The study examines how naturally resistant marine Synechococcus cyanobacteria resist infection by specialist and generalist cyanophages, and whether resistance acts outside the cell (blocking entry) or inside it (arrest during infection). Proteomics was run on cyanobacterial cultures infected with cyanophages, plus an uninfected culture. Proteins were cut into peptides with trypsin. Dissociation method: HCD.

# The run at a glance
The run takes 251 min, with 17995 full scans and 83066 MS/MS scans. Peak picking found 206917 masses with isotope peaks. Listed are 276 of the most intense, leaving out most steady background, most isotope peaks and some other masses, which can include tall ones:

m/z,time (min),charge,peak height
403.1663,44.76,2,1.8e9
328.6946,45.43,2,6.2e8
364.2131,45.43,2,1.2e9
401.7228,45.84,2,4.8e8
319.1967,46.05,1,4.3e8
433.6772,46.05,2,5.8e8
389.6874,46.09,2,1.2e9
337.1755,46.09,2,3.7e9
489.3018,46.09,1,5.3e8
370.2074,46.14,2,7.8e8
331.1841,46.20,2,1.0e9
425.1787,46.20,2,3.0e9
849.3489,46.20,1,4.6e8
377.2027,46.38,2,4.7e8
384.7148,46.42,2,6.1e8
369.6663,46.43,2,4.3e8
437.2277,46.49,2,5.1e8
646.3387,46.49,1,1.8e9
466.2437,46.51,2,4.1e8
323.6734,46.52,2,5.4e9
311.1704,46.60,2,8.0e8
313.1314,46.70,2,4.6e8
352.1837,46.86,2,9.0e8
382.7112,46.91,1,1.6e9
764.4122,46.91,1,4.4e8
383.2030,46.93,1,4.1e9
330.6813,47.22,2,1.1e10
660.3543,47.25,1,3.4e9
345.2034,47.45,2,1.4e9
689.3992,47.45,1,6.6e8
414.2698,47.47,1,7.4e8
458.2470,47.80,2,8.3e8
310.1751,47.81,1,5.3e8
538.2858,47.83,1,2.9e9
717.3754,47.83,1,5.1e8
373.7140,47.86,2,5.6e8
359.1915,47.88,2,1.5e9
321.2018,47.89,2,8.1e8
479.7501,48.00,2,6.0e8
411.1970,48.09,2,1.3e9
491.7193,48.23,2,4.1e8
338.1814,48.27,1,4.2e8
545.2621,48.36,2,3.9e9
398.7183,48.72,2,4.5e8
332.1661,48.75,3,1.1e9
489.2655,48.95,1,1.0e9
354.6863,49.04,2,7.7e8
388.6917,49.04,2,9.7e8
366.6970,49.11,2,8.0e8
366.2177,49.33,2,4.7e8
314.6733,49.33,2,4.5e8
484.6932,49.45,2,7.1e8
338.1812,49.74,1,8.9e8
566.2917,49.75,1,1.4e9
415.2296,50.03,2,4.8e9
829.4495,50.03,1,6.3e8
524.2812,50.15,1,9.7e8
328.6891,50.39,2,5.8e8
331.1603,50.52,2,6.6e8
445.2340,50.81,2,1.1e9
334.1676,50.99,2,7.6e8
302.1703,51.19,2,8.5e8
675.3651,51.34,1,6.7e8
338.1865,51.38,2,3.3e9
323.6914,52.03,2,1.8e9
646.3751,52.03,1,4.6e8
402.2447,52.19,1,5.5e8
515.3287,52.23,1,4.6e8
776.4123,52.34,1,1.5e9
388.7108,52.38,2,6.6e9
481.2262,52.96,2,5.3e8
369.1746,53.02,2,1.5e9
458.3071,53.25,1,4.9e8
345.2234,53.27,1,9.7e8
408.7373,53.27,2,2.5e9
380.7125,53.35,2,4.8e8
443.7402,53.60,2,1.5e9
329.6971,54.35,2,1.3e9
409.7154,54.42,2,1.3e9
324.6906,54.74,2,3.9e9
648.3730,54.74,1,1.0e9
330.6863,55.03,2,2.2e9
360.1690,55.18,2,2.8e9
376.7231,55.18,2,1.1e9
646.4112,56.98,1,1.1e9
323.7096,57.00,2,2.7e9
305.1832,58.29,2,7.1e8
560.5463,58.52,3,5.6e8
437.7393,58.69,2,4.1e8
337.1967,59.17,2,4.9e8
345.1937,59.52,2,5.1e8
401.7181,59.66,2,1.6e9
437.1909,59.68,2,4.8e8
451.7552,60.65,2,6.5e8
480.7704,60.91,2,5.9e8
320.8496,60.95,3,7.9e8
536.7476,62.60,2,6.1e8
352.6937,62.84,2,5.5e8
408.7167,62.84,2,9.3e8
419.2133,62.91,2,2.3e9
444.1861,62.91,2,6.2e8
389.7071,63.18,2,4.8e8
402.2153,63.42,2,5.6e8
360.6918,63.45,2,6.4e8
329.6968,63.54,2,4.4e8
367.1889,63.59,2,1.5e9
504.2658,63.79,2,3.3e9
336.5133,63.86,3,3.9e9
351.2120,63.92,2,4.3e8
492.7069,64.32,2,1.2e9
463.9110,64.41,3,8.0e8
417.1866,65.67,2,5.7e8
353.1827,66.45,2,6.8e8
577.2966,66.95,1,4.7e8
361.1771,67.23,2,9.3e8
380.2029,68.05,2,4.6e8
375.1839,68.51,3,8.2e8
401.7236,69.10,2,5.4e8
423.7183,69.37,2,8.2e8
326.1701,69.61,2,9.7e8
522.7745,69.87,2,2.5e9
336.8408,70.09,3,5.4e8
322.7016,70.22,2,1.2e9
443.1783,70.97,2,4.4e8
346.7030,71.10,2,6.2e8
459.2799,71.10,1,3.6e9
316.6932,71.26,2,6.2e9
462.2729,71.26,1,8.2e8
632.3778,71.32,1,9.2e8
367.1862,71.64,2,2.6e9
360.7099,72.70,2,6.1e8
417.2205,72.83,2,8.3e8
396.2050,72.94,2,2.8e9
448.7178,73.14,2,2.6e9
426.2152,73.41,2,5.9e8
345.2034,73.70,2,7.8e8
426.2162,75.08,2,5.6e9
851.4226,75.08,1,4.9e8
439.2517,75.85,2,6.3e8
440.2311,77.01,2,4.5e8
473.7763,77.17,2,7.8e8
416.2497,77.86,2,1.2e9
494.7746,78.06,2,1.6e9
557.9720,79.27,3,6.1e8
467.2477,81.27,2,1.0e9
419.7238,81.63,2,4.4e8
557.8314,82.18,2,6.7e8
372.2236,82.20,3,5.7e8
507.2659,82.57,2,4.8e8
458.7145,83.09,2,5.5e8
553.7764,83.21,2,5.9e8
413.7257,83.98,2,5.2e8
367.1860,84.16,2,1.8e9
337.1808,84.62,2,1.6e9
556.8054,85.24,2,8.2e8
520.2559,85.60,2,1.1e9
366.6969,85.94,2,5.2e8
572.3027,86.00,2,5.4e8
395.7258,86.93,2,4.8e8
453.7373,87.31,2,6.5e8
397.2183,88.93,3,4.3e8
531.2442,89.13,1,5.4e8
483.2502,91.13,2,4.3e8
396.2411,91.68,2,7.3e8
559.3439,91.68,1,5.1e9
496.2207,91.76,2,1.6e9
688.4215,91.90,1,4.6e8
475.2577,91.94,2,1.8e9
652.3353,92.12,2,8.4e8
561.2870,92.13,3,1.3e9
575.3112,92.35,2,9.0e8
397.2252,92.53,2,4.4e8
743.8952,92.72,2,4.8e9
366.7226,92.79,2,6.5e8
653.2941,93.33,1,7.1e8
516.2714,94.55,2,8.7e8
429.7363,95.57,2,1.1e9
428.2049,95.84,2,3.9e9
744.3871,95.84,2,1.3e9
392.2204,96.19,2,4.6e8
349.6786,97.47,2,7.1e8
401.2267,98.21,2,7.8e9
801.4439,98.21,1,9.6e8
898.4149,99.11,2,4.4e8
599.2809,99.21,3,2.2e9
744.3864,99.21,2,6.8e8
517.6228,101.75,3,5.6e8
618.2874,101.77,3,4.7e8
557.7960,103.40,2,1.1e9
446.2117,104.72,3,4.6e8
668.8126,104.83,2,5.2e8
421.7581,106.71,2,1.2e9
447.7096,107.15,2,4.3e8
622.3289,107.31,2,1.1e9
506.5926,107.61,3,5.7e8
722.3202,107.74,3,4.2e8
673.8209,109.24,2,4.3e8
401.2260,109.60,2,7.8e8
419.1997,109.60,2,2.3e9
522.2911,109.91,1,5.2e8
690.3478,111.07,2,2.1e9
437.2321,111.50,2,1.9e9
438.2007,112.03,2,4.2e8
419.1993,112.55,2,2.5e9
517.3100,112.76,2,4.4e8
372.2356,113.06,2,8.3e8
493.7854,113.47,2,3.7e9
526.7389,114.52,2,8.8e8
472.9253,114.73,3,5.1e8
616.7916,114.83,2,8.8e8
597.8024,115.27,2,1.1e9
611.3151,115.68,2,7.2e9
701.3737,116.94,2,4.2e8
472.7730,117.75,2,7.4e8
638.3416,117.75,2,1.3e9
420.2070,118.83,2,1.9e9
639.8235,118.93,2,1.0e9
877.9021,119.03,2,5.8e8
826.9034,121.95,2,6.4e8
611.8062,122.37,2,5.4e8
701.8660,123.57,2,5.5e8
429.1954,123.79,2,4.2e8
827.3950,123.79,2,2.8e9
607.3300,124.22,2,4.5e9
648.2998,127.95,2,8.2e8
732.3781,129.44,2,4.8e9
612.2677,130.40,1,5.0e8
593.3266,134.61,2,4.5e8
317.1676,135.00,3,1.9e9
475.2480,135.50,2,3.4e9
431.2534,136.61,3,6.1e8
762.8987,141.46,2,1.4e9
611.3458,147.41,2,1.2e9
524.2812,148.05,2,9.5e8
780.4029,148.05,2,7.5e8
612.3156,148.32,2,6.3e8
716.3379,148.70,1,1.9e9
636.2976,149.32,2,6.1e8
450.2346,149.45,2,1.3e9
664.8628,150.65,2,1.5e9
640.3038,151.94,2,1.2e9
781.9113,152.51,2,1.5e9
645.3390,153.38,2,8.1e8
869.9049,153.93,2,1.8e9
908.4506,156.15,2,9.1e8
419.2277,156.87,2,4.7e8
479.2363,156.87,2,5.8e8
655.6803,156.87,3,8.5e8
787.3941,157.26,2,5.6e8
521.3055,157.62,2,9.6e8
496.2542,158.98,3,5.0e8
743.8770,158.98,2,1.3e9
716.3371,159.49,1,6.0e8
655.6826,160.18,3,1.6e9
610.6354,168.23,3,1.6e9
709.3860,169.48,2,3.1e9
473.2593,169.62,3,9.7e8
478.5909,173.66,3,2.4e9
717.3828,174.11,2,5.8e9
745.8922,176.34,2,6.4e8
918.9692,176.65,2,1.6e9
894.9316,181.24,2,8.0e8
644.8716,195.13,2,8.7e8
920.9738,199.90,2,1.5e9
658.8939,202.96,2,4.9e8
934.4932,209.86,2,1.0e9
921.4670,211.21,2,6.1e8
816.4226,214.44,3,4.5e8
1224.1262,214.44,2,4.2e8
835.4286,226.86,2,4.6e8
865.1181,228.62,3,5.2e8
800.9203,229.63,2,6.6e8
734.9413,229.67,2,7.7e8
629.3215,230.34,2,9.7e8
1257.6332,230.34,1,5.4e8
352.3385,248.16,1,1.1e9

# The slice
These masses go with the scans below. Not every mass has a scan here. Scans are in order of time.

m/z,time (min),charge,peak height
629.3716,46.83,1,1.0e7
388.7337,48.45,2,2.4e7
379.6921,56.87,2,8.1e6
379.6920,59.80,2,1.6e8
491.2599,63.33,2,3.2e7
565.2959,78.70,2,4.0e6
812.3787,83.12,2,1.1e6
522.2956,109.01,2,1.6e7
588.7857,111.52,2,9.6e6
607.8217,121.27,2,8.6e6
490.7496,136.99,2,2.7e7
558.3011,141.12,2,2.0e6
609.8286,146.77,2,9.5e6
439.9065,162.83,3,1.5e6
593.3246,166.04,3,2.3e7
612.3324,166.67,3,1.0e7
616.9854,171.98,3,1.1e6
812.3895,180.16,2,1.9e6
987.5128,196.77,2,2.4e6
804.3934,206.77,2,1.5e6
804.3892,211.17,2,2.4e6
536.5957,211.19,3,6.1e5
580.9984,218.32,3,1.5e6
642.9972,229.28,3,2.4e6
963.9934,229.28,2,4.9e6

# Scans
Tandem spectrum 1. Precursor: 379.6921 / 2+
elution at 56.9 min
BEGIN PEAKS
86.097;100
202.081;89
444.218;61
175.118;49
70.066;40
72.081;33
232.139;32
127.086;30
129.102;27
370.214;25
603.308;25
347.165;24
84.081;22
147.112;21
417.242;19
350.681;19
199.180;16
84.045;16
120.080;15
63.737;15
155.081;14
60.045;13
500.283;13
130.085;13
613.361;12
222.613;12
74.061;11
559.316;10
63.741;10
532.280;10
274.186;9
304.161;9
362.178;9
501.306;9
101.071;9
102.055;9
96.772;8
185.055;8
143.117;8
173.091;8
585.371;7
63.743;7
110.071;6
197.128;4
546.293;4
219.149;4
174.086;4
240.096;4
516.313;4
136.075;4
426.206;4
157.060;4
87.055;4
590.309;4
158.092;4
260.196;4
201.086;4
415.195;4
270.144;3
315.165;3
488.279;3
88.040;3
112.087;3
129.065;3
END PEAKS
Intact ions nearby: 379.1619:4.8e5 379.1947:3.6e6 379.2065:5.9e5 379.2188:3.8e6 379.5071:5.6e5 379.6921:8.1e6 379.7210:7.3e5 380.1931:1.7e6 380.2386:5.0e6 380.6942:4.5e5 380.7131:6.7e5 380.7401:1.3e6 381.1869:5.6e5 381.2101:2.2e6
Candidates, best first: {"SNLPDGR": "probable"}
Interpreted peaks:
| m/z | ion |
|---|---|
| 60.045 | a1 |
| 70.066 | immonium P |
| 86.097 | immonium L/I |
| 87.055 | immonium N |
| 88.040 | immonium D |
| 112.087 | immonium R-17 |
| 158.092 | y1-17 |
| 174.086 | a2 |
| 175.118 | y1 |
| 185.055 | b2-17 |
| 202.081 | b2 |
| 222.613 | y4^2 |
| 232.139 | y2 |
| 315.165 | b3 |
| 347.165 | y3 |
| 426.206 | y4-18 |
| 444.218 | y4 |

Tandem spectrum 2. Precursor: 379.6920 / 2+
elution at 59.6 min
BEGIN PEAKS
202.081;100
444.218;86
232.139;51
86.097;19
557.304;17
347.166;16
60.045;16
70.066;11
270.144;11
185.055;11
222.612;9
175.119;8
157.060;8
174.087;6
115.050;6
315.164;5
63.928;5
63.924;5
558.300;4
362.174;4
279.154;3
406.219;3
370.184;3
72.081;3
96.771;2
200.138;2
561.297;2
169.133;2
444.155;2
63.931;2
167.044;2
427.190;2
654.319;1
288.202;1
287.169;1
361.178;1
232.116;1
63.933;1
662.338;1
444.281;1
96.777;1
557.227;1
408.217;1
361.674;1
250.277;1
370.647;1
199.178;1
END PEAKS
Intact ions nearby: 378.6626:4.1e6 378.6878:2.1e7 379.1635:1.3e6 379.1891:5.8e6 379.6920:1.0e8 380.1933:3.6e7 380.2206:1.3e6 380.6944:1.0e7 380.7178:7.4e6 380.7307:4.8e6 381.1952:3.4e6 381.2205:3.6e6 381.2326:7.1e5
The same precursor as scan 1, but 3 min later. The peaks in common include scan 1's b2, b3, y1, y2, y3, y4 and y4^2.
Candidates, best first: {"SNLPDGR": "confident"}
Interpreted peaks:
| m/z | ion |
|---|---|
| 60.045 | a1 |
| 70.066 | immonium P |
| 86.097 | immonium L/I |
| 174.087 | a2 |
| 175.119 | y1 |
| 185.055 | b2-17 |
| 202.081 | b2 |
| 222.612 | y4^2 |
| 232.139 | y2 |
| 279.154 | y5^2 |
| 287.169 | a3 |
| 315.164 | b3 |
| 347.166 | y3 |
| 427.190 | y4-17 |
| 444.218 | y4 |
| 557.304 | y5 |
| 654.319 | y6-17 |

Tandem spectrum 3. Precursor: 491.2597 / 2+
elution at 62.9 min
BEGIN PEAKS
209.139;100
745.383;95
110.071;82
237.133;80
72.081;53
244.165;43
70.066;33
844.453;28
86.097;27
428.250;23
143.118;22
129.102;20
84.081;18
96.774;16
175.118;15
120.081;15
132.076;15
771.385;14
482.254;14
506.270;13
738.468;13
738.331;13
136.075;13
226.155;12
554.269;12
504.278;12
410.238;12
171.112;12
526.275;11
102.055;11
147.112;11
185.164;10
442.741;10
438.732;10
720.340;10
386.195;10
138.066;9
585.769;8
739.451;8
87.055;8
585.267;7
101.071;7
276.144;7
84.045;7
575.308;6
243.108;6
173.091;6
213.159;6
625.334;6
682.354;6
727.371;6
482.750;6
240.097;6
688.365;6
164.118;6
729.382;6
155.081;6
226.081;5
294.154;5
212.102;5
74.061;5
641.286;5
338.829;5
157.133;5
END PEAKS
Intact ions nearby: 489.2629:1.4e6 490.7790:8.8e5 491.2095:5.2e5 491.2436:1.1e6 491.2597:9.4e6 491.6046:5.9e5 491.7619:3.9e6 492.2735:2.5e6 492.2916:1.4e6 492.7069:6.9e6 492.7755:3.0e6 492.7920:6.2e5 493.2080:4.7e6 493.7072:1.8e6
Candidates, best first: {"HVGPYPSPK": "confident"}
Interpreted peaks:
| m/z | ion |
|---|---|
| 70.066 | immonium P |
| 72.081 | immonium V |
| 84.081 | immonium K-17 |
| 110.071 | immonium H |
| 129.102 | y1-18 |
| 136.075 | immonium Y |
| 147.112 | y1 |
| 155.081 | int GP |
| 209.139 | a2 |
| 226.155 | y2-18 |
| 237.133 | b2 |
| 244.165 | y2 |
| 276.144 | b3-18 |
| 294.154 | b3 |
| 410.238 | y4-18 |
| 428.250 | y4 |
| 482.254 | prec-18^2 |
| 482.750 | prec-17^2 |
| 526.275 | a5 |
| 554.269 | b5 |
| 688.365 | y6 |
| 720.340 | b7-18 |
| 727.371 | y7-18 |
| 745.383 | y7 |
| 844.453 | y8 |

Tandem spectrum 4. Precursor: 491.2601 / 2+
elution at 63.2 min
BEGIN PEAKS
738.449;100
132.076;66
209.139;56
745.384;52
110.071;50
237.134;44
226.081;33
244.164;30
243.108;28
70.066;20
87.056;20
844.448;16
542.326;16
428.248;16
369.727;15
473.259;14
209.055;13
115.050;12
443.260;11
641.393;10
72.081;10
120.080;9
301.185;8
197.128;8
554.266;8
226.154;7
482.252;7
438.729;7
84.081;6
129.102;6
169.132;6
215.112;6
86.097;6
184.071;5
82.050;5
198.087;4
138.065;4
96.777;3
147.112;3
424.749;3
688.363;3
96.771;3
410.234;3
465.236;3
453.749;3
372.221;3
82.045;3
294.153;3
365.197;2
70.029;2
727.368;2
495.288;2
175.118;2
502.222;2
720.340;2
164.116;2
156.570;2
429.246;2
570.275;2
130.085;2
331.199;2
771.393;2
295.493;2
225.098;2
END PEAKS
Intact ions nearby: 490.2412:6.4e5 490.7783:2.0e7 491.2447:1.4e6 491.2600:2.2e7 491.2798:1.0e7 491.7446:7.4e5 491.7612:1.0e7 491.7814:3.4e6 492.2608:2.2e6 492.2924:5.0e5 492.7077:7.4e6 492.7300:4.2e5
The same precursor as scan 3 and at about the same time. Shared peaks include that scan's b3, b5, y1, y2, y4, y6, y7 and y8.
Candidates, best first: {"HVGPYPSPK": "confident"}
Interpreted peaks:
| m/z | ion |
|---|---|
| 70.066 | immonium P |
| 72.081 | immonium V |
| 84.081 | immonium K-17 |
| 110.071 | immonium H |
| 129.102 | y1-18 |
| 130.085 | y1-17 |
| 147.112 | y1 |
| 209.139 | a2 |
| 226.154 | y2-18 |
| 237.134 | b2 |
| 244.164 | y2 |
| 294.153 | b3 |
| 331.199 | y3 |
| 410.234 | y4-18 |
| 428.248 | y4 |
| 482.252 | prec-18^2 |
| 554.266 | b5 |
| 688.363 | y6 |
| 720.340 | b7-18 |
| 727.368 | y7-18 |
| 745.384 | y7 |
| 844.448 | y8 |

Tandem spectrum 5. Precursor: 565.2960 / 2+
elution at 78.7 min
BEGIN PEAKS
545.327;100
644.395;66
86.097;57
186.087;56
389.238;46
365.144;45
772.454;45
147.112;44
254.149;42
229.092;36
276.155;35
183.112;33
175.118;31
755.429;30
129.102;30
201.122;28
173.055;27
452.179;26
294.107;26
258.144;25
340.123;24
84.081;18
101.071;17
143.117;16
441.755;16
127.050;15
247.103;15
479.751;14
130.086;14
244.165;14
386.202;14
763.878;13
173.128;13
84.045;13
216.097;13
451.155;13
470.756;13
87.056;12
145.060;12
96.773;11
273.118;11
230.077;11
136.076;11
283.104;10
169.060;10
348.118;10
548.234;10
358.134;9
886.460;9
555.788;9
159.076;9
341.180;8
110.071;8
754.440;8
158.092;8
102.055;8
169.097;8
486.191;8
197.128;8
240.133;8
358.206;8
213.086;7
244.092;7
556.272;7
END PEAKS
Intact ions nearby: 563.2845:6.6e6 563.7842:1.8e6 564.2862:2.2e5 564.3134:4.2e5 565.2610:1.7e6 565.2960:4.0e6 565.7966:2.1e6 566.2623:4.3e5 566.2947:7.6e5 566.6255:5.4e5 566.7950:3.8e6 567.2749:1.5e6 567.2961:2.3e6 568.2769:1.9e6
Candidates, best first: {"GDGQQVGVIEK": "confident"}
Interpreted peaks:
| m/z | ion |
|---|---|
| 84.045 | immonium E-18 |
| 84.081 | immonium K-17 |
| 86.097 | immonium L/I |
| 101.071 | immonium Q |
| 102.055 | immonium E |
| 129.102 | y1-18 |
| 130.086 | y1-17 |
| 145.060 | a2 |
| 147.112 | y1 |
| 158.092 | int GQ-28 |
| 173.055 | b2 |
| 186.087 | int GQ |
| 230.077 | b3 |
| 258.144 | y2-18 |
| 276.155 | y2 |
| 340.123 | b4-18 |
| 358.134 | b4 |
| 389.238 | y3 |
| 441.755 | y8-18^2 |
| 470.756 | y9-17^2 |
| 486.191 | b5 |
| 545.327 | y5 |
| 644.395 | y6 |
| 754.440 | y7-18 |
| 755.429 | y7-17 |
| 772.454 | y7 |

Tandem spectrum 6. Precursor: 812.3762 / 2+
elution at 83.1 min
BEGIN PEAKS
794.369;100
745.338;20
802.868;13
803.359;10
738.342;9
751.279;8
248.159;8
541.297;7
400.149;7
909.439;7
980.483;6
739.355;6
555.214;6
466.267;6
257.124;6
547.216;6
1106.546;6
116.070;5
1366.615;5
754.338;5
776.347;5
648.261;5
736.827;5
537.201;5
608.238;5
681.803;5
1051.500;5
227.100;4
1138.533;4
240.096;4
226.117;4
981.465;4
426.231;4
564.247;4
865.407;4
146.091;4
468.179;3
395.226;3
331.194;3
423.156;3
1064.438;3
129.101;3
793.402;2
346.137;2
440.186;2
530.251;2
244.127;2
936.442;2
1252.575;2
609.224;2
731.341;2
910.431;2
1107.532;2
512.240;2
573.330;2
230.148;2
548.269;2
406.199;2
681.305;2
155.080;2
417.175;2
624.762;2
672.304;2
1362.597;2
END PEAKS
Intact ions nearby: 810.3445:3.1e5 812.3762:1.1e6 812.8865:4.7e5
Candidates, best first: {"QQNNSAAGSSHPSLQP with an M+1 precursor": "confident"}
Interpreted peaks:
| m/z | ion |
|---|---|
| 116.070 | y1 |
| 226.117 | y2-18 |
| 227.100 | y2-17 |
| 240.096 | b2-17 |
| 244.127 | y2 |
| 257.124 | b2 |
| 426.231 | y4-18 |
| 468.179 | b4-17 |
| 541.297 | y5 |
| 555.214 | b5-17 |
| 624.762 | b13-18^2 |
| 681.305 | b14-18^2 |
| 681.803 | b14-17^2 |
| 745.338 | b15-18^2 |
| 754.338 | b15^2 |
| 802.868 | prec-18^2 |
| 803.359 | prec-17^2 |
| 909.439 | y9 |
| 980.483 | y10 |
| 1051.500 | y11 |
| 1064.438 | b11-18 |
| 1138.533 | y12 |
| 1252.575 | y13 |
| 1362.597 | b14-17 |
| 1366.615 | y14 |

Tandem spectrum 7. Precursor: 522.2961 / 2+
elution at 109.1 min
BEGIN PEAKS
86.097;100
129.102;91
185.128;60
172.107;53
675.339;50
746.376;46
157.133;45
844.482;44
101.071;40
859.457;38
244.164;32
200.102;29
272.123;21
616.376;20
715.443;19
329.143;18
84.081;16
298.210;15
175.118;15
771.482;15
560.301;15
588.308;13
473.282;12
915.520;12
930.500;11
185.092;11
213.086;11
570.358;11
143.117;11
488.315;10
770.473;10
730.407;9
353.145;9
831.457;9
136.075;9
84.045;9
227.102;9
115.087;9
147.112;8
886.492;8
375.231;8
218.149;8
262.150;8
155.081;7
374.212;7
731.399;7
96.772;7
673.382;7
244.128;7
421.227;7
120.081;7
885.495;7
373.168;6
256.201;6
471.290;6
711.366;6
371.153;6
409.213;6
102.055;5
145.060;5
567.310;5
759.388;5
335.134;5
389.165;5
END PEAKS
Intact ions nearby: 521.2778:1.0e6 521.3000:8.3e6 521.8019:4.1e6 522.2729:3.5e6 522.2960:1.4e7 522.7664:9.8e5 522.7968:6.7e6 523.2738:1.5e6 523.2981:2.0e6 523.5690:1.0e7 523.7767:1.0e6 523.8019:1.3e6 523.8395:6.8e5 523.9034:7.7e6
Candidates, best first: {"LALASDVAQR": "confident"}
Interpreted peaks:
| m/z | ion |
|---|---|
| 84.045 | immonium Q-17 |
| 86.097 | immonium L/I |
| 101.071 | immonium Q |
| 157.133 | a2 |
| 175.118 | y1 |
| 185.128 | b2 |
| 298.210 | b3 |
| 373.168 | int ASDV |
| 374.212 | y3 |
| 421.227 | y8-18^2 |
| 473.282 | y4 |
| 588.308 | y5 |
| 675.339 | y6 |
| 746.376 | y7 |
| 859.457 | y8 |
| 930.500 | y9 |

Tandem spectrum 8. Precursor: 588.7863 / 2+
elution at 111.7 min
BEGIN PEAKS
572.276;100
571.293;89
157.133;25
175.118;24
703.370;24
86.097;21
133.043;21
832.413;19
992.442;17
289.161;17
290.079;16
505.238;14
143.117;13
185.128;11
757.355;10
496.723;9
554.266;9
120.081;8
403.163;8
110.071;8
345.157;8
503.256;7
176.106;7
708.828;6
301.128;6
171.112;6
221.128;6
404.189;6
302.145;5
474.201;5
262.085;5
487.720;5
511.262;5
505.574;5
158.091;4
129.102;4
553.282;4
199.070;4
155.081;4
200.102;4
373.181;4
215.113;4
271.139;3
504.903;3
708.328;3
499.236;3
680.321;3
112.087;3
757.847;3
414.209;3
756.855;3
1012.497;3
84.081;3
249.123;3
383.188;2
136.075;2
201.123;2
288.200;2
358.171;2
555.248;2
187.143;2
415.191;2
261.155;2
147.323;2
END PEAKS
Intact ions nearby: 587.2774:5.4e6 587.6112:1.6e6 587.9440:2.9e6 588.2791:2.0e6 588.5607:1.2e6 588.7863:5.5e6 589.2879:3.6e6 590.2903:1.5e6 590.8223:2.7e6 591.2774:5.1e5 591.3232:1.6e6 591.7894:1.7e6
Candidates, best first: {"ALC[+57.0215]ELSVDNR": "confident"}
Interpreted peaks:
| m/z | ion |
|---|---|
| 86.097 | immonium L/I |
| 112.087 | immonium R-17 |
| 133.043 | immonium C(cam) |
| 157.133 | a2 |
| 158.091 | y1-17 |
| 175.118 | y1 |
| 185.128 | b2 |
| 201.123 | int LS |
| 262.085 | int C[+57.0215]E-28 |
| 289.161 | y2 |
| 290.079 | int C[+57.0215]E |
| 345.157 | b3 |
| 403.163 | int LC[+57.0215]E |
| 404.189 | y3 |
| 474.201 | b4 |
| 487.720 | y8-18^2 |
| 496.723 | y8^2 |
| 503.256 | y4 |
| 572.276 | y5-18 |
| 703.370 | y6 |
| 832.413 | y7 |
| 992.442 | y8 |

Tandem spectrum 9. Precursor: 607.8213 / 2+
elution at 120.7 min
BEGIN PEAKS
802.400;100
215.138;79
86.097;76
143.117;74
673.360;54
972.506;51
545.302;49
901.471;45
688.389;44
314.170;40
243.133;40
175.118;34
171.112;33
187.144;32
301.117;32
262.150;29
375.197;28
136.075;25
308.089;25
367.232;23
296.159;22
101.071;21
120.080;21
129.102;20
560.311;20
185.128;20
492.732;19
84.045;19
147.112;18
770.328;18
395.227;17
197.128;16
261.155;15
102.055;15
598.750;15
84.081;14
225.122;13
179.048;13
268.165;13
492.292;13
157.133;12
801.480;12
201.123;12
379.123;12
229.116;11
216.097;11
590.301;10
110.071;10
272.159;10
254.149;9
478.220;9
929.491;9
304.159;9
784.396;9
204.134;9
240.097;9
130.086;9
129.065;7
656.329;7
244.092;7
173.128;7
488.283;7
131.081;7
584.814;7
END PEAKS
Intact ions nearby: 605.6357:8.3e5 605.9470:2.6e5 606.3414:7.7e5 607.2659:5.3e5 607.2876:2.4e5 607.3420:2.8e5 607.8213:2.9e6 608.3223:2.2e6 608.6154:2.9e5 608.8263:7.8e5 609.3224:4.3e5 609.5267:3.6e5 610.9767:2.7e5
Candidates, best first: {"ELAVEQGIAER": "confident"}
Interpreted peaks:
| m/z | ion |
|---|---|
| 84.045 | immonium E-18 |
| 86.097 | immonium L/I |
| 101.071 | immonium Q |
| 102.055 | a1 |
| 143.117 | int AV-28 |
| 157.133 | int LA-28 |
| 171.112 | int AV |
| 175.118 | y1 |
| 185.128 | int LA |
| 201.123 | int VE-28 |
| 215.138 | a2 |
| 225.122 | b2-18 |
| 229.116 | int VE |
| 243.133 | b2 |
| 296.159 | b3-18 |
| 304.159 | y2 |
| 314.170 | b3 |
| 375.197 | y3 |
| 395.227 | b4-18 |
| 488.283 | y4 |
| 545.302 | y5 |
| 656.329 | y6-17 |
| 673.360 | y6 |
| 784.396 | y7-18 |
| 802.400 | y7 |
| 901.471 | y8 |
| 972.506 | y9 |

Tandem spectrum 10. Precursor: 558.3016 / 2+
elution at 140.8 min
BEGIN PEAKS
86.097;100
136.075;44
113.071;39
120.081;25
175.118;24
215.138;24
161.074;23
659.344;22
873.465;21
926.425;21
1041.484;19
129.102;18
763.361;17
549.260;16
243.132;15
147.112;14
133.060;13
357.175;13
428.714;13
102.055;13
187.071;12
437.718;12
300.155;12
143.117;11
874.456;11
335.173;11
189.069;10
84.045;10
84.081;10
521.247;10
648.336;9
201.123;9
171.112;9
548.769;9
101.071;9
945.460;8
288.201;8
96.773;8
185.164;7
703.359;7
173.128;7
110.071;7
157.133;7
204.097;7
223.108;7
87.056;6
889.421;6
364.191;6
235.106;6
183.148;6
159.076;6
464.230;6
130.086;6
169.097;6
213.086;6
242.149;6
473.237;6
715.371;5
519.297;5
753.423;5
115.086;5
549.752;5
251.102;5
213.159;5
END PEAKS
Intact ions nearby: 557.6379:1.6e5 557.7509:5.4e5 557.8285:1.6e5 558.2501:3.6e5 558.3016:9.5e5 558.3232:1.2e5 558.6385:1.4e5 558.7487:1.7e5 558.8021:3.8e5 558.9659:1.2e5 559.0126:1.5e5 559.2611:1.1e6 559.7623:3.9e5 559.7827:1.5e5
Candidates, best first: {"LEGLEDALQK": "possible"}
Interpreted peaks:
| m/z | ion |
|---|---|
| 84.045 | immonium E-18 |
| 84.081 | immonium K-17 |
| 86.097 | immonium L/I |
| 101.071 | immonium Q |
| 102.055 | immonium E |
| 129.102 | y1-18 |
| 130.086 | y1-17 |
| 147.112 | y1 |
| 215.138 | a2 |
| 243.132 | b2 |
| 300.155 | b3 |
| 703.359 | y6 |
| 873.465 | y8 |

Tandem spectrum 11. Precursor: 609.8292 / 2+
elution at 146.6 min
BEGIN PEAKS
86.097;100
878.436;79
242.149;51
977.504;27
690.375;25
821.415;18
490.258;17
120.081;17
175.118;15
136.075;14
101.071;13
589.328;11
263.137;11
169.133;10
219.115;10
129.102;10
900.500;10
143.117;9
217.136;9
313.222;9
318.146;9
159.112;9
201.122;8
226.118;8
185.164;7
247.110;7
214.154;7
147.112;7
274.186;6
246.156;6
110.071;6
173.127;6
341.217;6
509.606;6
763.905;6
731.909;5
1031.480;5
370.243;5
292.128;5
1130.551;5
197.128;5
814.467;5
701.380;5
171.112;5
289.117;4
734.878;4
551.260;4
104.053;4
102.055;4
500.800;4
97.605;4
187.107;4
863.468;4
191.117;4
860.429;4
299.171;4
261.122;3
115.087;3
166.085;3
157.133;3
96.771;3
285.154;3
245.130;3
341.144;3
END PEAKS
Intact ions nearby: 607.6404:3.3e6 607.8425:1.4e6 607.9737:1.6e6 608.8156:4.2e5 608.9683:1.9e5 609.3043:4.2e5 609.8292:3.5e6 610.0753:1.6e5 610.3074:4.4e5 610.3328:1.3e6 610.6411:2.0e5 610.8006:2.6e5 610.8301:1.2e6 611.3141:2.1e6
Candidates, best first: {"AGIVGMTVSEVR": "confident"}
Interpreted peaks:
| m/z | ion |
|---|---|
| 86.097 | immonium L/I |
| 101.071 | a2 |
| 102.055 | immonium E |
| 104.053 | immonium M |
| 143.117 | int GI-28 |
| 159.112 | int VS-28 |
| 171.112 | int GI |
| 173.127 | int TV-28 |
| 175.118 | y1 |
| 187.107 | int VS |
| 201.122 | int TV |
| 214.154 | a3 |
| 242.149 | b3 |
| 274.186 | y2 |
| 313.222 | a4 |
| 341.217 | b4 |
| 490.258 | y4 |
| 589.328 | y5 |
| 690.375 | y6 |
| 821.415 | y7 |
| 860.429 | y8-18 |
| 878.436 | y8 |
| 977.504 | y9 |

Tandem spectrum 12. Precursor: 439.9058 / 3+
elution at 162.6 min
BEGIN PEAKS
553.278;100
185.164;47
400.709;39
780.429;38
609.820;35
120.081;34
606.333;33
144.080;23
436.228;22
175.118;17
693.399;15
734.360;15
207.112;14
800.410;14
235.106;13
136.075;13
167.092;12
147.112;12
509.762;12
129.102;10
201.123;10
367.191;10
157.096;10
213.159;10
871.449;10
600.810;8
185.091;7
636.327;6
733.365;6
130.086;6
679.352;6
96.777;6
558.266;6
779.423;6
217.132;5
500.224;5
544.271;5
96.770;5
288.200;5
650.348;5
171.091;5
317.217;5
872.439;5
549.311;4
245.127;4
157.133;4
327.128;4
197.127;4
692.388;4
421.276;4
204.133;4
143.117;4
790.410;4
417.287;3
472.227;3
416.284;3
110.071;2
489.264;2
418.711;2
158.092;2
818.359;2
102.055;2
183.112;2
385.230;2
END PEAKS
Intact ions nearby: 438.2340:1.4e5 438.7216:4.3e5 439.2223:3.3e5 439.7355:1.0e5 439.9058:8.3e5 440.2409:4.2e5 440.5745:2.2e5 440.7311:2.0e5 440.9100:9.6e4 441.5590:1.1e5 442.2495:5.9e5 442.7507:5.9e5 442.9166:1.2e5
Candidates, best first: {"VLSFAH[+57.0215]GFNIR": "probable"}
Interpreted peaks:
| m/z | ion |
|---|---|
| 110.071 | immonium H |
| 120.081 | immonium F |
| 158.092 | y1-17 |
| 175.118 | y1 |
| 183.112 | int LS-18 |
| 185.164 | a2 |
| 201.123 | int LS |
| 207.112 | int SF-28 |
| 213.159 | b2 |
| 235.106 | int SF |
| 288.200 | y2 |
| 400.709 | y6^2 |
| 436.228 | y7^2 |
| 500.224 | int SFAH[+57.0215] |
| 509.762 | y8^2 |
| 544.271 | y9-18^2 |
| 549.311 | y4 |
| 553.278 | y9^2 |
| 600.810 | y10-18^2 |
| 606.333 | y5 |
| 609.820 | y10^2 |
| 800.410 | y6 |
| 871.449 | y7 |

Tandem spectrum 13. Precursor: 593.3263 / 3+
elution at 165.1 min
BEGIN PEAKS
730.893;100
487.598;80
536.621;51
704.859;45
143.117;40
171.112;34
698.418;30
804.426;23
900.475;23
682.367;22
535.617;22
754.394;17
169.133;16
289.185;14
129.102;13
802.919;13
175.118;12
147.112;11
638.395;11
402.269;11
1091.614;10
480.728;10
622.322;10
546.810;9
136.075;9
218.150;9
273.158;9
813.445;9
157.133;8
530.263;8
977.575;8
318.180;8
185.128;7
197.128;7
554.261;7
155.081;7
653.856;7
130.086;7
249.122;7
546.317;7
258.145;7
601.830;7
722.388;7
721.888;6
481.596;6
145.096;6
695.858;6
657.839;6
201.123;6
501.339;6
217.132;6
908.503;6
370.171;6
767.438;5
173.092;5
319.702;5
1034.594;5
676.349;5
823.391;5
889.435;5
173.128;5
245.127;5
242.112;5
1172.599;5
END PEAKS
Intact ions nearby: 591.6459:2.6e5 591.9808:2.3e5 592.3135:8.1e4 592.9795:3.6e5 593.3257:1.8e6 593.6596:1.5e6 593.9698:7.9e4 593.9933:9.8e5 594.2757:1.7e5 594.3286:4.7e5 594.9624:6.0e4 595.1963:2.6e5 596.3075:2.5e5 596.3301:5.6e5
Candidates, best first: {"AVFPGSQGGPLEHVIAAK": "confident"}
Interpreted peaks:
| m/z | ion |
|---|---|
| 129.102 | y1-18 |
| 130.086 | y1-17 |
| 143.117 | a2 |
| 145.096 | y3^2 |
| 147.112 | y1 |
| 155.081 | int PG |
| 157.133 | int IA-28 |
| 171.112 | b2 |
| 185.128 | int IA |
| 201.123 | y2-17 |
| 217.132 | int FP-28 |
| 218.150 | y2 |
| 242.112 | int PGS |
| 245.127 | int FP |
| 289.185 | y3 |
| 318.180 | b3 |
| 319.702 | y6^2 |
| 370.171 | int PGSQ |
| 402.269 | y4 |
| 487.598 | y15^3 |
| 501.339 | y5 |
| 536.621 | y16^3 |
| 546.317 | y11^2 |
| 601.830 | y12-17^2 |
| 638.395 | y6 |
| 653.856 | y13^2 |
| 682.367 | y14^2 |
| 721.888 | y15-18^2 |
| 722.388 | y15-18^2+i |
| 730.893 | y15^2 |
| 767.438 | y7 |
| 804.426 | y16^2 |
| 977.575 | y9 |
| 1034.594 | y10 |
| 1091.614 | y11 |

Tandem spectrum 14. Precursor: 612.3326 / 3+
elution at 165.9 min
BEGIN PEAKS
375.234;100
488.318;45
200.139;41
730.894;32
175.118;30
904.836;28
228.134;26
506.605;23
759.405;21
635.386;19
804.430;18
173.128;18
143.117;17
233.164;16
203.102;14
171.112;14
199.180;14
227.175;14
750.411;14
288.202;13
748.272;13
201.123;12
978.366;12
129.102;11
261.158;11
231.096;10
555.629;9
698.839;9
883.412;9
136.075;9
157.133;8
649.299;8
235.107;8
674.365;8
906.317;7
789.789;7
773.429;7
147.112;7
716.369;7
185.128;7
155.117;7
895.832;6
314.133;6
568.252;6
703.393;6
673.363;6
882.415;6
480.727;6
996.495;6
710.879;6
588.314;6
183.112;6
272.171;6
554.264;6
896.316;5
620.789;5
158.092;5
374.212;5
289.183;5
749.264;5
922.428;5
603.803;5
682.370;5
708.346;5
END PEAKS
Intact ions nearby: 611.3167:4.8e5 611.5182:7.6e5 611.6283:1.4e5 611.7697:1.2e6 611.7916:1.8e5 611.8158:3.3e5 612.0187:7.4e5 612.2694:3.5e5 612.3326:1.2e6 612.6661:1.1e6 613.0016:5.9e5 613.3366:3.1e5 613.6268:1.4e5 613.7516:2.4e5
Candidates, best first: {"[+57.0215]-AVFPGSQGGPLEHVIAAK": "unlikely", "AVFPGSQGGPLEH[+57.0215]VIAAK": "unlikely"}
Too few site-determining ions to place the modification firmly.
Interpreted peaks under the best match:
| m/z | ion |
|---|---|
| 129.102 | y1-18 |
| 147.112 | y1 |
| 200.139 | a2 |
| 201.123 | y2-17 |
| 228.134 | b2 |
| 289.183 | y3 |
| 673.363 | y14-18^2 |
| 682.370 | y14^2 |
| 730.894 | y15^2 |
| 750.411 | y7-17 |
| 804.430 | y16^2 |

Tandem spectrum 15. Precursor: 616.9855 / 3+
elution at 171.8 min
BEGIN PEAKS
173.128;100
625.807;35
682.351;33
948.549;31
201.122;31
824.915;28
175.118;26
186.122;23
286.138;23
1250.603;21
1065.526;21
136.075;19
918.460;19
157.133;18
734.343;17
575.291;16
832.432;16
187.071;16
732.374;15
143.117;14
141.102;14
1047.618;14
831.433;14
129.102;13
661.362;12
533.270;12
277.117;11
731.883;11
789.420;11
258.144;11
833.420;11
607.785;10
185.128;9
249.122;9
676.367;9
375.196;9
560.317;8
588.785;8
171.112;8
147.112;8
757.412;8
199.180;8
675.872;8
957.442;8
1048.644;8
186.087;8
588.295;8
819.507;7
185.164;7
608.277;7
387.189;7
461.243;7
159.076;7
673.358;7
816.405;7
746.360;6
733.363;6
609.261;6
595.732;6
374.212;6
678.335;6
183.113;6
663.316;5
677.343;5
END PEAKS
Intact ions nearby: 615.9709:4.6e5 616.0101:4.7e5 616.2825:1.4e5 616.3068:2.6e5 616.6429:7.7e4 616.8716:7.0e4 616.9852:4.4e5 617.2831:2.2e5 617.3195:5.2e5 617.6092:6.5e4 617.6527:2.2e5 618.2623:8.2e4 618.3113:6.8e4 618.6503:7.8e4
Candidates, best first: {"SIGEVLGQFEQTK[+57.0215]AER": "probable"}
Interpreted peaks:
| m/z | ion |
|---|---|
| 143.117 | int IG-28 |
| 159.076 | int GE-28 |
| 171.112 | int IG |
| 173.128 | a2 |
| 175.118 | y1 |
| 183.113 | b2-18 |
| 186.087 | int GQ |
| 187.071 | int GE |
| 201.122 | b2 |
| 249.122 | int FE-28 |
| 258.144 | b3 |
| 277.117 | int FE |
| 286.138 | int GEV |
| 375.196 | y3 |
| 387.189 | b4 |
| 533.270 | y8^2 |
| 560.317 | y4 |
| 588.295 | y9-18^2 |
| 588.785 | y9-17^2 |
| 625.807 | y10^2 |
| 661.362 | y5 |
| 682.351 | y11^2 |
| 731.883 | y12^2 |
| 789.420 | y6 |
| 816.405 | y14-17^2 |
| 824.915 | y14^2 |
| 918.460 | y7 |
| 1065.526 | y8 |
| 1250.603 | y10 |

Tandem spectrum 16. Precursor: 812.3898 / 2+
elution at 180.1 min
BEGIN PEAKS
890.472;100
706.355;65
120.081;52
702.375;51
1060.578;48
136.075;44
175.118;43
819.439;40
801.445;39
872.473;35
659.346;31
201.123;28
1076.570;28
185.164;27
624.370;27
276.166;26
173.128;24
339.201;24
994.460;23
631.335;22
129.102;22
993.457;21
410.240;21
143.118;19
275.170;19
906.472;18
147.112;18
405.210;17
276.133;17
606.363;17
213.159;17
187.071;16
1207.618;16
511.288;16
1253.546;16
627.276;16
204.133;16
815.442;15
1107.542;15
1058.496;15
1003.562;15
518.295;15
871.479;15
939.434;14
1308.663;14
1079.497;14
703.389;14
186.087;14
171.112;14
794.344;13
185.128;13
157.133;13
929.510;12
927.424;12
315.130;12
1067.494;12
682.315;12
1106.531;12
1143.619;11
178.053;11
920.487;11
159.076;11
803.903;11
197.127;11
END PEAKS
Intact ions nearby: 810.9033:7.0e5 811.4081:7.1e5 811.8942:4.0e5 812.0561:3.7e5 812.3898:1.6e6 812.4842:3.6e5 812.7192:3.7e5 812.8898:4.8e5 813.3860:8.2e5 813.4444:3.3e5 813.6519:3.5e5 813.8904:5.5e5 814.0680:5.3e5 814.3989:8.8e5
Candidates, best first: {"AS[+27.9949]ETM[+15.9949]GIALGMIETR": "possible", "[+27.9949]-ASETM[+15.9949]GIALGMIETR": "unlikely", "ANETM[+15.9949]GIALGMIETR with an M+1 precursor": "unlikely"}
Interpreted peaks under the best match:
| m/z | ion |
|---|---|
| 159.076 | a2 |
| 175.118 | y1 |
| 187.071 | b2 |
| 276.166 | y2 |
| 405.210 | y3 |
| 518.295 | y4 |
| 706.355 | y6 |
| 819.439 | y7 |
| 872.473 | y8-18 |
| 890.472 | y8 |
| 1003.562 | y9 |
| 1060.578 | y10 |
| 1143.619 | y11-64 |
| 1207.618 | y11 |
| 1308.663 | y12 |

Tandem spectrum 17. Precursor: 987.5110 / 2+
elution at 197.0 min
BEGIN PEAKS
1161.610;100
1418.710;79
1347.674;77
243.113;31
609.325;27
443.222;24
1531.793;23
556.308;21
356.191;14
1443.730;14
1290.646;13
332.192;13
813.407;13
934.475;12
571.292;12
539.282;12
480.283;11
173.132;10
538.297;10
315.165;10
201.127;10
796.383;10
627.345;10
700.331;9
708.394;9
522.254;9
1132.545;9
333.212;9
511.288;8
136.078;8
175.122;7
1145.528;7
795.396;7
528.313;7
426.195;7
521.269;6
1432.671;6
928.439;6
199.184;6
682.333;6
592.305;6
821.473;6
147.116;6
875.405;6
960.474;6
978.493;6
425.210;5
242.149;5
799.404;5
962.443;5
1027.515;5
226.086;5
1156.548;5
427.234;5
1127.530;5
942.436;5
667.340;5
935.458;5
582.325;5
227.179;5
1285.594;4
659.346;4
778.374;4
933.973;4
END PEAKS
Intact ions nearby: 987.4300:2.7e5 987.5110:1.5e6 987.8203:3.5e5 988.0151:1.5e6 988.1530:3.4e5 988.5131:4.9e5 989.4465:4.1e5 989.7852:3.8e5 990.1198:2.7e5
Candidates, best first: {"SLNQLAGEPNELVEFSVK": "confident"}
Interpreted peaks:
| m/z | ion |
|---|---|
| 242.149 | int QL |
| 315.165 | b3 |
| 333.212 | y3 |
| 356.191 | int LNQ |
| 425.210 | b4-18 |
| 426.195 | b4-17 |
| 443.222 | b4 |
| 480.283 | y4 |
| 528.313 | a5 |
| 538.297 | b5-18 |
| 539.282 | b5-17 |
| 556.308 | b5 |
| 609.325 | y5 |
| 627.345 | b6 |
| 667.340 | b7-17 |
| 708.394 | y6 |
| 795.396 | b8-18 |
| 796.383 | b8-17 |
| 813.407 | b8 |
| 821.473 | y7 |
| 1161.610 | y10 |
| 1290.646 | y11 |
| 1347.674 | y12 |
| 1418.710 | y13 |
| 1531.793 | y14 |

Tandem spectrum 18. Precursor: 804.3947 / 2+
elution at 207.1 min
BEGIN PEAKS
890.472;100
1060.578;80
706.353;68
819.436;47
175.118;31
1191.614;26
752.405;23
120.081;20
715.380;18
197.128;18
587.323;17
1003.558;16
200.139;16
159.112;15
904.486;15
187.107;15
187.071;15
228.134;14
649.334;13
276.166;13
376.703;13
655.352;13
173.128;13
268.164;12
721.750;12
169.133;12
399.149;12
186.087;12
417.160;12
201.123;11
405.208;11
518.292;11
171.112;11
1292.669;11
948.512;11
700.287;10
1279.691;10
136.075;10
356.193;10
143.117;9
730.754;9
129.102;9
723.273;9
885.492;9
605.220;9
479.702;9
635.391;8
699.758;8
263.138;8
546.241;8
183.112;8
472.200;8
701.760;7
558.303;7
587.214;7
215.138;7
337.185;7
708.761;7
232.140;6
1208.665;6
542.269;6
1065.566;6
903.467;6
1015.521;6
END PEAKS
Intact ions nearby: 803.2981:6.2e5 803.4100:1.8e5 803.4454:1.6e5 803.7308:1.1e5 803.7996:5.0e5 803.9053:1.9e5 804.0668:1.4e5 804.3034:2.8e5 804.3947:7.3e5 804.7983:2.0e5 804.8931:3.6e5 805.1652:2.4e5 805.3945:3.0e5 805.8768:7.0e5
Candidates, best first: {"AS[+27.9949]ETMGIALGMIETR": "possible", "[+27.9949]-ASETMGIALGMIETR": "unlikely"}
Too few site-determining ions to place the modification firmly.
Interpreted peaks under the best match:
| m/z | ion |
|---|---|
| 143.117 | int GI-28 |
| 171.112 | int GI |
| 175.118 | y1 |
| 187.071 | b2 |
| 276.166 | y2 |
| 399.149 | b4-18 |
| 405.208 | y3 |
| 417.160 | b4 |
| 518.292 | y4 |
| 587.214 | b6-18 |
| 605.220 | b6 |
| 649.334 | y5 |
| 706.353 | y6 |
| 819.436 | y7 |
| 890.472 | y8 |
| 1003.558 | y9 |
| 1060.578 | y10 |
| 1191.614 | y11 |
| 1292.669 | y12 |

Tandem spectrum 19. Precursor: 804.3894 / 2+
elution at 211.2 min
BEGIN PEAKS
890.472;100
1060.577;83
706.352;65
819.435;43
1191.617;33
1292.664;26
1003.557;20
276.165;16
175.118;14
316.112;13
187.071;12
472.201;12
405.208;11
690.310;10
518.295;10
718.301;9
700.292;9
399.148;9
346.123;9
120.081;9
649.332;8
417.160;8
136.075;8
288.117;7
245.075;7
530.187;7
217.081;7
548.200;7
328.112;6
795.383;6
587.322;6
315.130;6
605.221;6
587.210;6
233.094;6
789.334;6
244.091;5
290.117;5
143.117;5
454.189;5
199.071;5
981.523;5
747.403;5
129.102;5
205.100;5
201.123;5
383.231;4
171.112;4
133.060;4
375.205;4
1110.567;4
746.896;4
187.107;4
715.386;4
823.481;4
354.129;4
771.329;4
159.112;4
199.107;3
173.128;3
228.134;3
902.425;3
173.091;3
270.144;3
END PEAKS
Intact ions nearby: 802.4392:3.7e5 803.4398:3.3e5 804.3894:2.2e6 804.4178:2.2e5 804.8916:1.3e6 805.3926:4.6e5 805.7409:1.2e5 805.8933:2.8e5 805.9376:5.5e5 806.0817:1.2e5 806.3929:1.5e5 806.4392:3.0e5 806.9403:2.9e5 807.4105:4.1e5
Candidates, best first: {"AS[+27.9949]ETMGIALGMIETR": "possible", "[+27.9949]-ASETMGIALGMIETR": "unlikely"}
Too few site-determining ions to place the modification firmly.
Interpreted peaks under the best match:
| m/z | ion |
|---|---|
| 143.117 | int GI-28 |
| 171.112 | int GI |
| 175.118 | y1 |
| 187.071 | b2 |
| 205.100 | int TM-28 |
| 217.081 | int S[+27.9949]E-28 |
| 233.094 | int TM |
| 245.075 | int S[+27.9949]E |
| 276.165 | y2 |
| 288.117 | a3 |
| 290.117 | int TMG |
| 316.112 | b3 |
| 328.112 | int S[+27.9949]ET-18 |
| 346.123 | int S[+27.9949]ET |
| 399.148 | b4-18 |
| 405.208 | y3 |
| 417.160 | b4 |
| 518.295 | y4 |
| 530.187 | b5-18 |
| 548.200 | b5 |
| 587.210 | b6-18 |
| 605.221 | b6 |
| 649.332 | y5 |
| 690.310 | a7 |
| 700.292 | b7-18 |
| 706.352 | y6 |
| 718.301 | b7 |
| 771.329 | b8-18 |
| 789.334 | b8 |
| 795.383 | prec-18^2 |
| 819.435 | y7 |
| 890.472 | y8 |
| 902.425 | b9 |
| 1003.557 | y9 |
| 1060.577 | y10 |
| 1191.617 | y11 |
| 1292.664 | y12 |

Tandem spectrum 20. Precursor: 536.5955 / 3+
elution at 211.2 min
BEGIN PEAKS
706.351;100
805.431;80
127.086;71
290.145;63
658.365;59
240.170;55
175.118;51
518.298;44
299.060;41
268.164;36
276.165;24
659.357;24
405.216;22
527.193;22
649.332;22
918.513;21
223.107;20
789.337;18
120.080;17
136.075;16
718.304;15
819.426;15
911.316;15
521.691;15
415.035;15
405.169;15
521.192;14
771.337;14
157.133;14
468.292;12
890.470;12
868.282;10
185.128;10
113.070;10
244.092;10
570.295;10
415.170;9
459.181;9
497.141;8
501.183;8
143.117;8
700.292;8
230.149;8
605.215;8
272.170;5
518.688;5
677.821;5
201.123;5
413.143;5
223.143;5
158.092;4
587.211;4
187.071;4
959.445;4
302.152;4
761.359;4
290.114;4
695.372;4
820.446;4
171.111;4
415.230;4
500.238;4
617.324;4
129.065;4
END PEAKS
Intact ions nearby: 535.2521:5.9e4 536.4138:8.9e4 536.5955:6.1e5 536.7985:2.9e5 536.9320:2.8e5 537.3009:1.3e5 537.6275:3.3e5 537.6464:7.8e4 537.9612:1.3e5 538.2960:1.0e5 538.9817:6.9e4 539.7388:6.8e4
Candidates, best first: {"AS[+27.9949]ETMGIALGMIETR": "likely", "[+27.9949]-ASETMGIALGMIETR": "unlikely"}
Too few site-determining ions to place the modification firmly.
Interpreted peaks under the best match:
| m/z | ion |
|---|---|
| 158.092 | y1-17 |
| 175.118 | y1 |
| 187.071 | b2 |
| 276.165 | y2 |
| 290.114 | int TMG |
| 302.152 | int MGI |
| 518.298 | y4 |
| 587.211 | b6-18 |
| 605.215 | b6 |
| 649.332 | y5 |
| 700.292 | b7-18 |
| 706.351 | y6 |
| 718.304 | b7 |
| 771.337 | b8-18 |
| 789.337 | b8 |
| 819.426 | y7 |
| 890.470 | y8 |
| 959.445 | b10 |

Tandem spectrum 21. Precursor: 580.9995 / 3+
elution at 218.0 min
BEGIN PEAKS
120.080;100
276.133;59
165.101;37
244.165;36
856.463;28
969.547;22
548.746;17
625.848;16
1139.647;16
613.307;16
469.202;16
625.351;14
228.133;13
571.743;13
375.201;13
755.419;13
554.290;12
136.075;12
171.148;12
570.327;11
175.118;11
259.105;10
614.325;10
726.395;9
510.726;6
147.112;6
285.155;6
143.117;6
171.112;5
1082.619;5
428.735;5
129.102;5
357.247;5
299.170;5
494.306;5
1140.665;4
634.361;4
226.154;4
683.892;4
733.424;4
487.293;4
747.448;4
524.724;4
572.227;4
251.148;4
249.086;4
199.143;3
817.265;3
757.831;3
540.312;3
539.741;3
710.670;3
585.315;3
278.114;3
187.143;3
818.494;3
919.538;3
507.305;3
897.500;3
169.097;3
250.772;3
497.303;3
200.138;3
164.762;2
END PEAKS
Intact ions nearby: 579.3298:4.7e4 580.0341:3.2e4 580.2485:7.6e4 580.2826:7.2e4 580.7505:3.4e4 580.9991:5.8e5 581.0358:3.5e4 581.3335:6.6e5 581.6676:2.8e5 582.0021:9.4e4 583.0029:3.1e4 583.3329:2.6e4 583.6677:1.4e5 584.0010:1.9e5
Candidates, best first: {"FQVVQGLLTNFHLPK": "confident"}
Interpreted peaks:
| m/z | ion |
|---|---|
| 120.080 | immonium F |
| 129.102 | y1-18 |
| 143.117 | int GL-28 |
| 147.112 | y1 |
| 171.112 | int GL |
| 171.148 | int VV-28 |
| 199.143 | int VV |
| 200.138 | int QV-28 |
| 226.154 | y2-18 |
| 228.133 | int QV |
| 244.165 | y2 |
| 251.148 | int HL |
| 259.105 | b2-17 |
| 276.133 | b2 |
| 285.155 | int VQG |
| 299.170 | int QGL |
| 357.247 | y3 |
| 375.201 | b3 |
| 428.735 | y7^2 |
| 494.306 | y4 |
| 570.327 | y10^2 |
| 625.351 | y11-18^2 |
| 625.848 | y11-17^2 |
| 634.361 | y11^2 |
| 683.892 | y12^2 |
| 733.424 | y13^2 |
| 755.419 | y6 |
| 856.463 | y7 |
| 969.547 | y8 |
| 1139.647 | y10 |

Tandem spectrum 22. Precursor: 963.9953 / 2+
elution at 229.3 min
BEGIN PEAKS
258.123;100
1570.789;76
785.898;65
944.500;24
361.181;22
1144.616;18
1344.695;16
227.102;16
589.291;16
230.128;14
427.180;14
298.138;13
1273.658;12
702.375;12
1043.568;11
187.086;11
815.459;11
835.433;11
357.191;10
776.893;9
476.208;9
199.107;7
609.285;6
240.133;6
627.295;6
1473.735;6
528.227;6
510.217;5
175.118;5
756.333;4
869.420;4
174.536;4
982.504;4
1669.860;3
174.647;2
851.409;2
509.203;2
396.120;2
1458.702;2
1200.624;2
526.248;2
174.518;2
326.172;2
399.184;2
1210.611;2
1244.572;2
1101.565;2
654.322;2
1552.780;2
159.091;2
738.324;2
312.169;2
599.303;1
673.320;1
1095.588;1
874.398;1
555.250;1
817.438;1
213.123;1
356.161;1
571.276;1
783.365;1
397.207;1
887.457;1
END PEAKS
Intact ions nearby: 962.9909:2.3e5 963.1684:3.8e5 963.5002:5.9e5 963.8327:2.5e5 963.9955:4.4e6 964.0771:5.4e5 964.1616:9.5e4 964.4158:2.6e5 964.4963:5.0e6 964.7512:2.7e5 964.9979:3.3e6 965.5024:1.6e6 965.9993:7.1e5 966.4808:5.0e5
Candidates, best first: {"AWVPEAETVELILDGER": "confident"}
Interpreted peaks:
| m/z | ion |
|---|---|
| 159.091 | immonium W |
| 175.118 | y1 |
| 199.107 | int PE-28 |
| 227.102 | int PE |
| 230.128 | a2 |
| 258.123 | b2 |
| 298.138 | int PEA |
| 326.172 | int VPE |
| 357.191 | b3 |
| 361.181 | y3 |
| 397.207 | int VPEA |
| 427.180 | int PEAE |
| 476.208 | y4 |
| 528.227 | int PEAET |
| 571.276 | y5-18 |
| 589.291 | y5 |
| 627.295 | int PEAETV |
| 654.322 | b6 |
| 702.375 | y6 |
| 776.893 | y14-18^2 |
| 783.365 | b7 |
| 785.898 | y14^2 |
| 815.459 | y7 |
| 835.433 | y15^2 |
| 944.500 | y8 |
| 1043.568 | y9 |
| 1144.616 | y10 |
| 1273.658 | y11 |
| 1344.695 | y12 |
| 1473.735 | y13 |
| 1552.780 | y14-18 |
| 1570.789 | y14 |
| 1669.860 | y15 |

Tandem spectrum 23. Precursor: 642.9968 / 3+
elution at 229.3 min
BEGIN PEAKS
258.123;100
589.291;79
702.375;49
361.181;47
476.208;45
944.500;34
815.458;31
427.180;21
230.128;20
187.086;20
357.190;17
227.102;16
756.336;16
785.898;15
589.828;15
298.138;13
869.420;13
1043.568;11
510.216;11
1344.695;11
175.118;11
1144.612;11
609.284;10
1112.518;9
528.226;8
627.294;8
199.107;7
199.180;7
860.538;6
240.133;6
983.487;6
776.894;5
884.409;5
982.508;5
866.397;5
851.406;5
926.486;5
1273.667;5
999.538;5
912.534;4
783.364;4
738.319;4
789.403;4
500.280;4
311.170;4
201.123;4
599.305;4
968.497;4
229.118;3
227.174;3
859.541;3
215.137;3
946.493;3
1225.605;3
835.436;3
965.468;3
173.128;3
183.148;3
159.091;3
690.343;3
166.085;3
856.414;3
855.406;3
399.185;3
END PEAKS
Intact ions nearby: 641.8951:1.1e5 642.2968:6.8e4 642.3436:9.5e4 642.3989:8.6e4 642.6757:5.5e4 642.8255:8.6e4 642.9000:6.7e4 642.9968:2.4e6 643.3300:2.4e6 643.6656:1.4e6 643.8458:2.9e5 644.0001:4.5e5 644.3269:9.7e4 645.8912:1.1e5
The same neutral mass as scan 22, at another charge and at about the same time. Recurring here: that scan's y7, y8, y9, y10, y11, y12, y14^2 and y15^2.
Candidates, best first: {"AWVPEAETVELILDGER": "confident"}
Interpreted peaks:
| m/z | ion |
|---|---|
| 159.091 | immonium W |
| 173.128 | int TV-28 |
| 175.118 | y1 |
| 199.107 | int PE-28 |
| 199.180 | int LI-28 |
| 201.123 | int TV |
| 227.102 | int PE |
| 227.174 | int LI |
| 229.118 | int VE |
| 230.128 | a2 |
| 258.123 | b2 |
| 298.138 | int PEA |
| 357.190 | b3 |
| 361.181 | y3 |
| 427.180 | int PEAE |
| 476.208 | y4 |
| 528.226 | int PEAET |
| 589.291 | y5 |
| 627.294 | int PEAETV |
| 702.375 | y6 |
| 776.894 | y14-18^2 |
| 783.364 | b7 |
| 785.898 | y14^2 |
| 815.458 | y7 |
| 835.436 | y15^2 |
| 856.414 | a8 |
| 866.397 | b8-18 |
| 884.409 | b8 |
| 926.486 | y8-18 |
| 944.500 | y8 |
| 965.468 | b9-18 |
| 983.487 | b9 |
| 1043.568 | y9 |
| 1112.518 | b10 |
| 1144.612 | y10 |
| 1225.605 | b11 |
| 1273.667 | y11 |
| 1344.695 | y12 |

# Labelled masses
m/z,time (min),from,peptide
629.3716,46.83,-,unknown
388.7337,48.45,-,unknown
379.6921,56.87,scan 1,SNLPDGR
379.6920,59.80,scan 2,SNLPDGR
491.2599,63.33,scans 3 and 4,HVGPYPSPK
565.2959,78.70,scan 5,GDGQQVGVIEK
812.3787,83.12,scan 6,QQNNSAAGSSHPSLQP with an M+1 precursor
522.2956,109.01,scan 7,LALASDVAQR
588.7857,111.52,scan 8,ALC[+57.0215]ELSVDNR
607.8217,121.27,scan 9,ELAVEQGIAER
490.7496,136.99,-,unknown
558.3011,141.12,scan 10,LEGLEDALQK (uncertain)
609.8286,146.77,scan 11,AGIVGMTVSEVR
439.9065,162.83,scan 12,VLSFAH[+57.0215]GFNIR
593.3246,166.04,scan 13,AVFPGSQGGPLEHVIAAK
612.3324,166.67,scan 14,[+57.0215]-AVFPGSQGGPLEHVIAAK (only a guess)
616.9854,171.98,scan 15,SIGEVLGQFEQTK[+57.0215]AER
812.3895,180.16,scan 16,AS[+27.9949]ETM[+15.9949]GIALGMIETR (only a guess)
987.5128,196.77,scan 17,SLNQLAGEPNELVEFSVK
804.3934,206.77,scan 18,AS[+27.9949]ETMGIALGMIETR (site uncertain)
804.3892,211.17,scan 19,AS[+27.9949]ETMGIALGMIETR (site uncertain)
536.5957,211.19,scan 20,AS[+27.9949]ETMGIALGMIETR (site uncertain)
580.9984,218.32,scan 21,FQVVQGLLTNFHLPK
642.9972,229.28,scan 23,AWVPEAETVELILDGER
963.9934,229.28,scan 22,AWVPEAETVELILDGER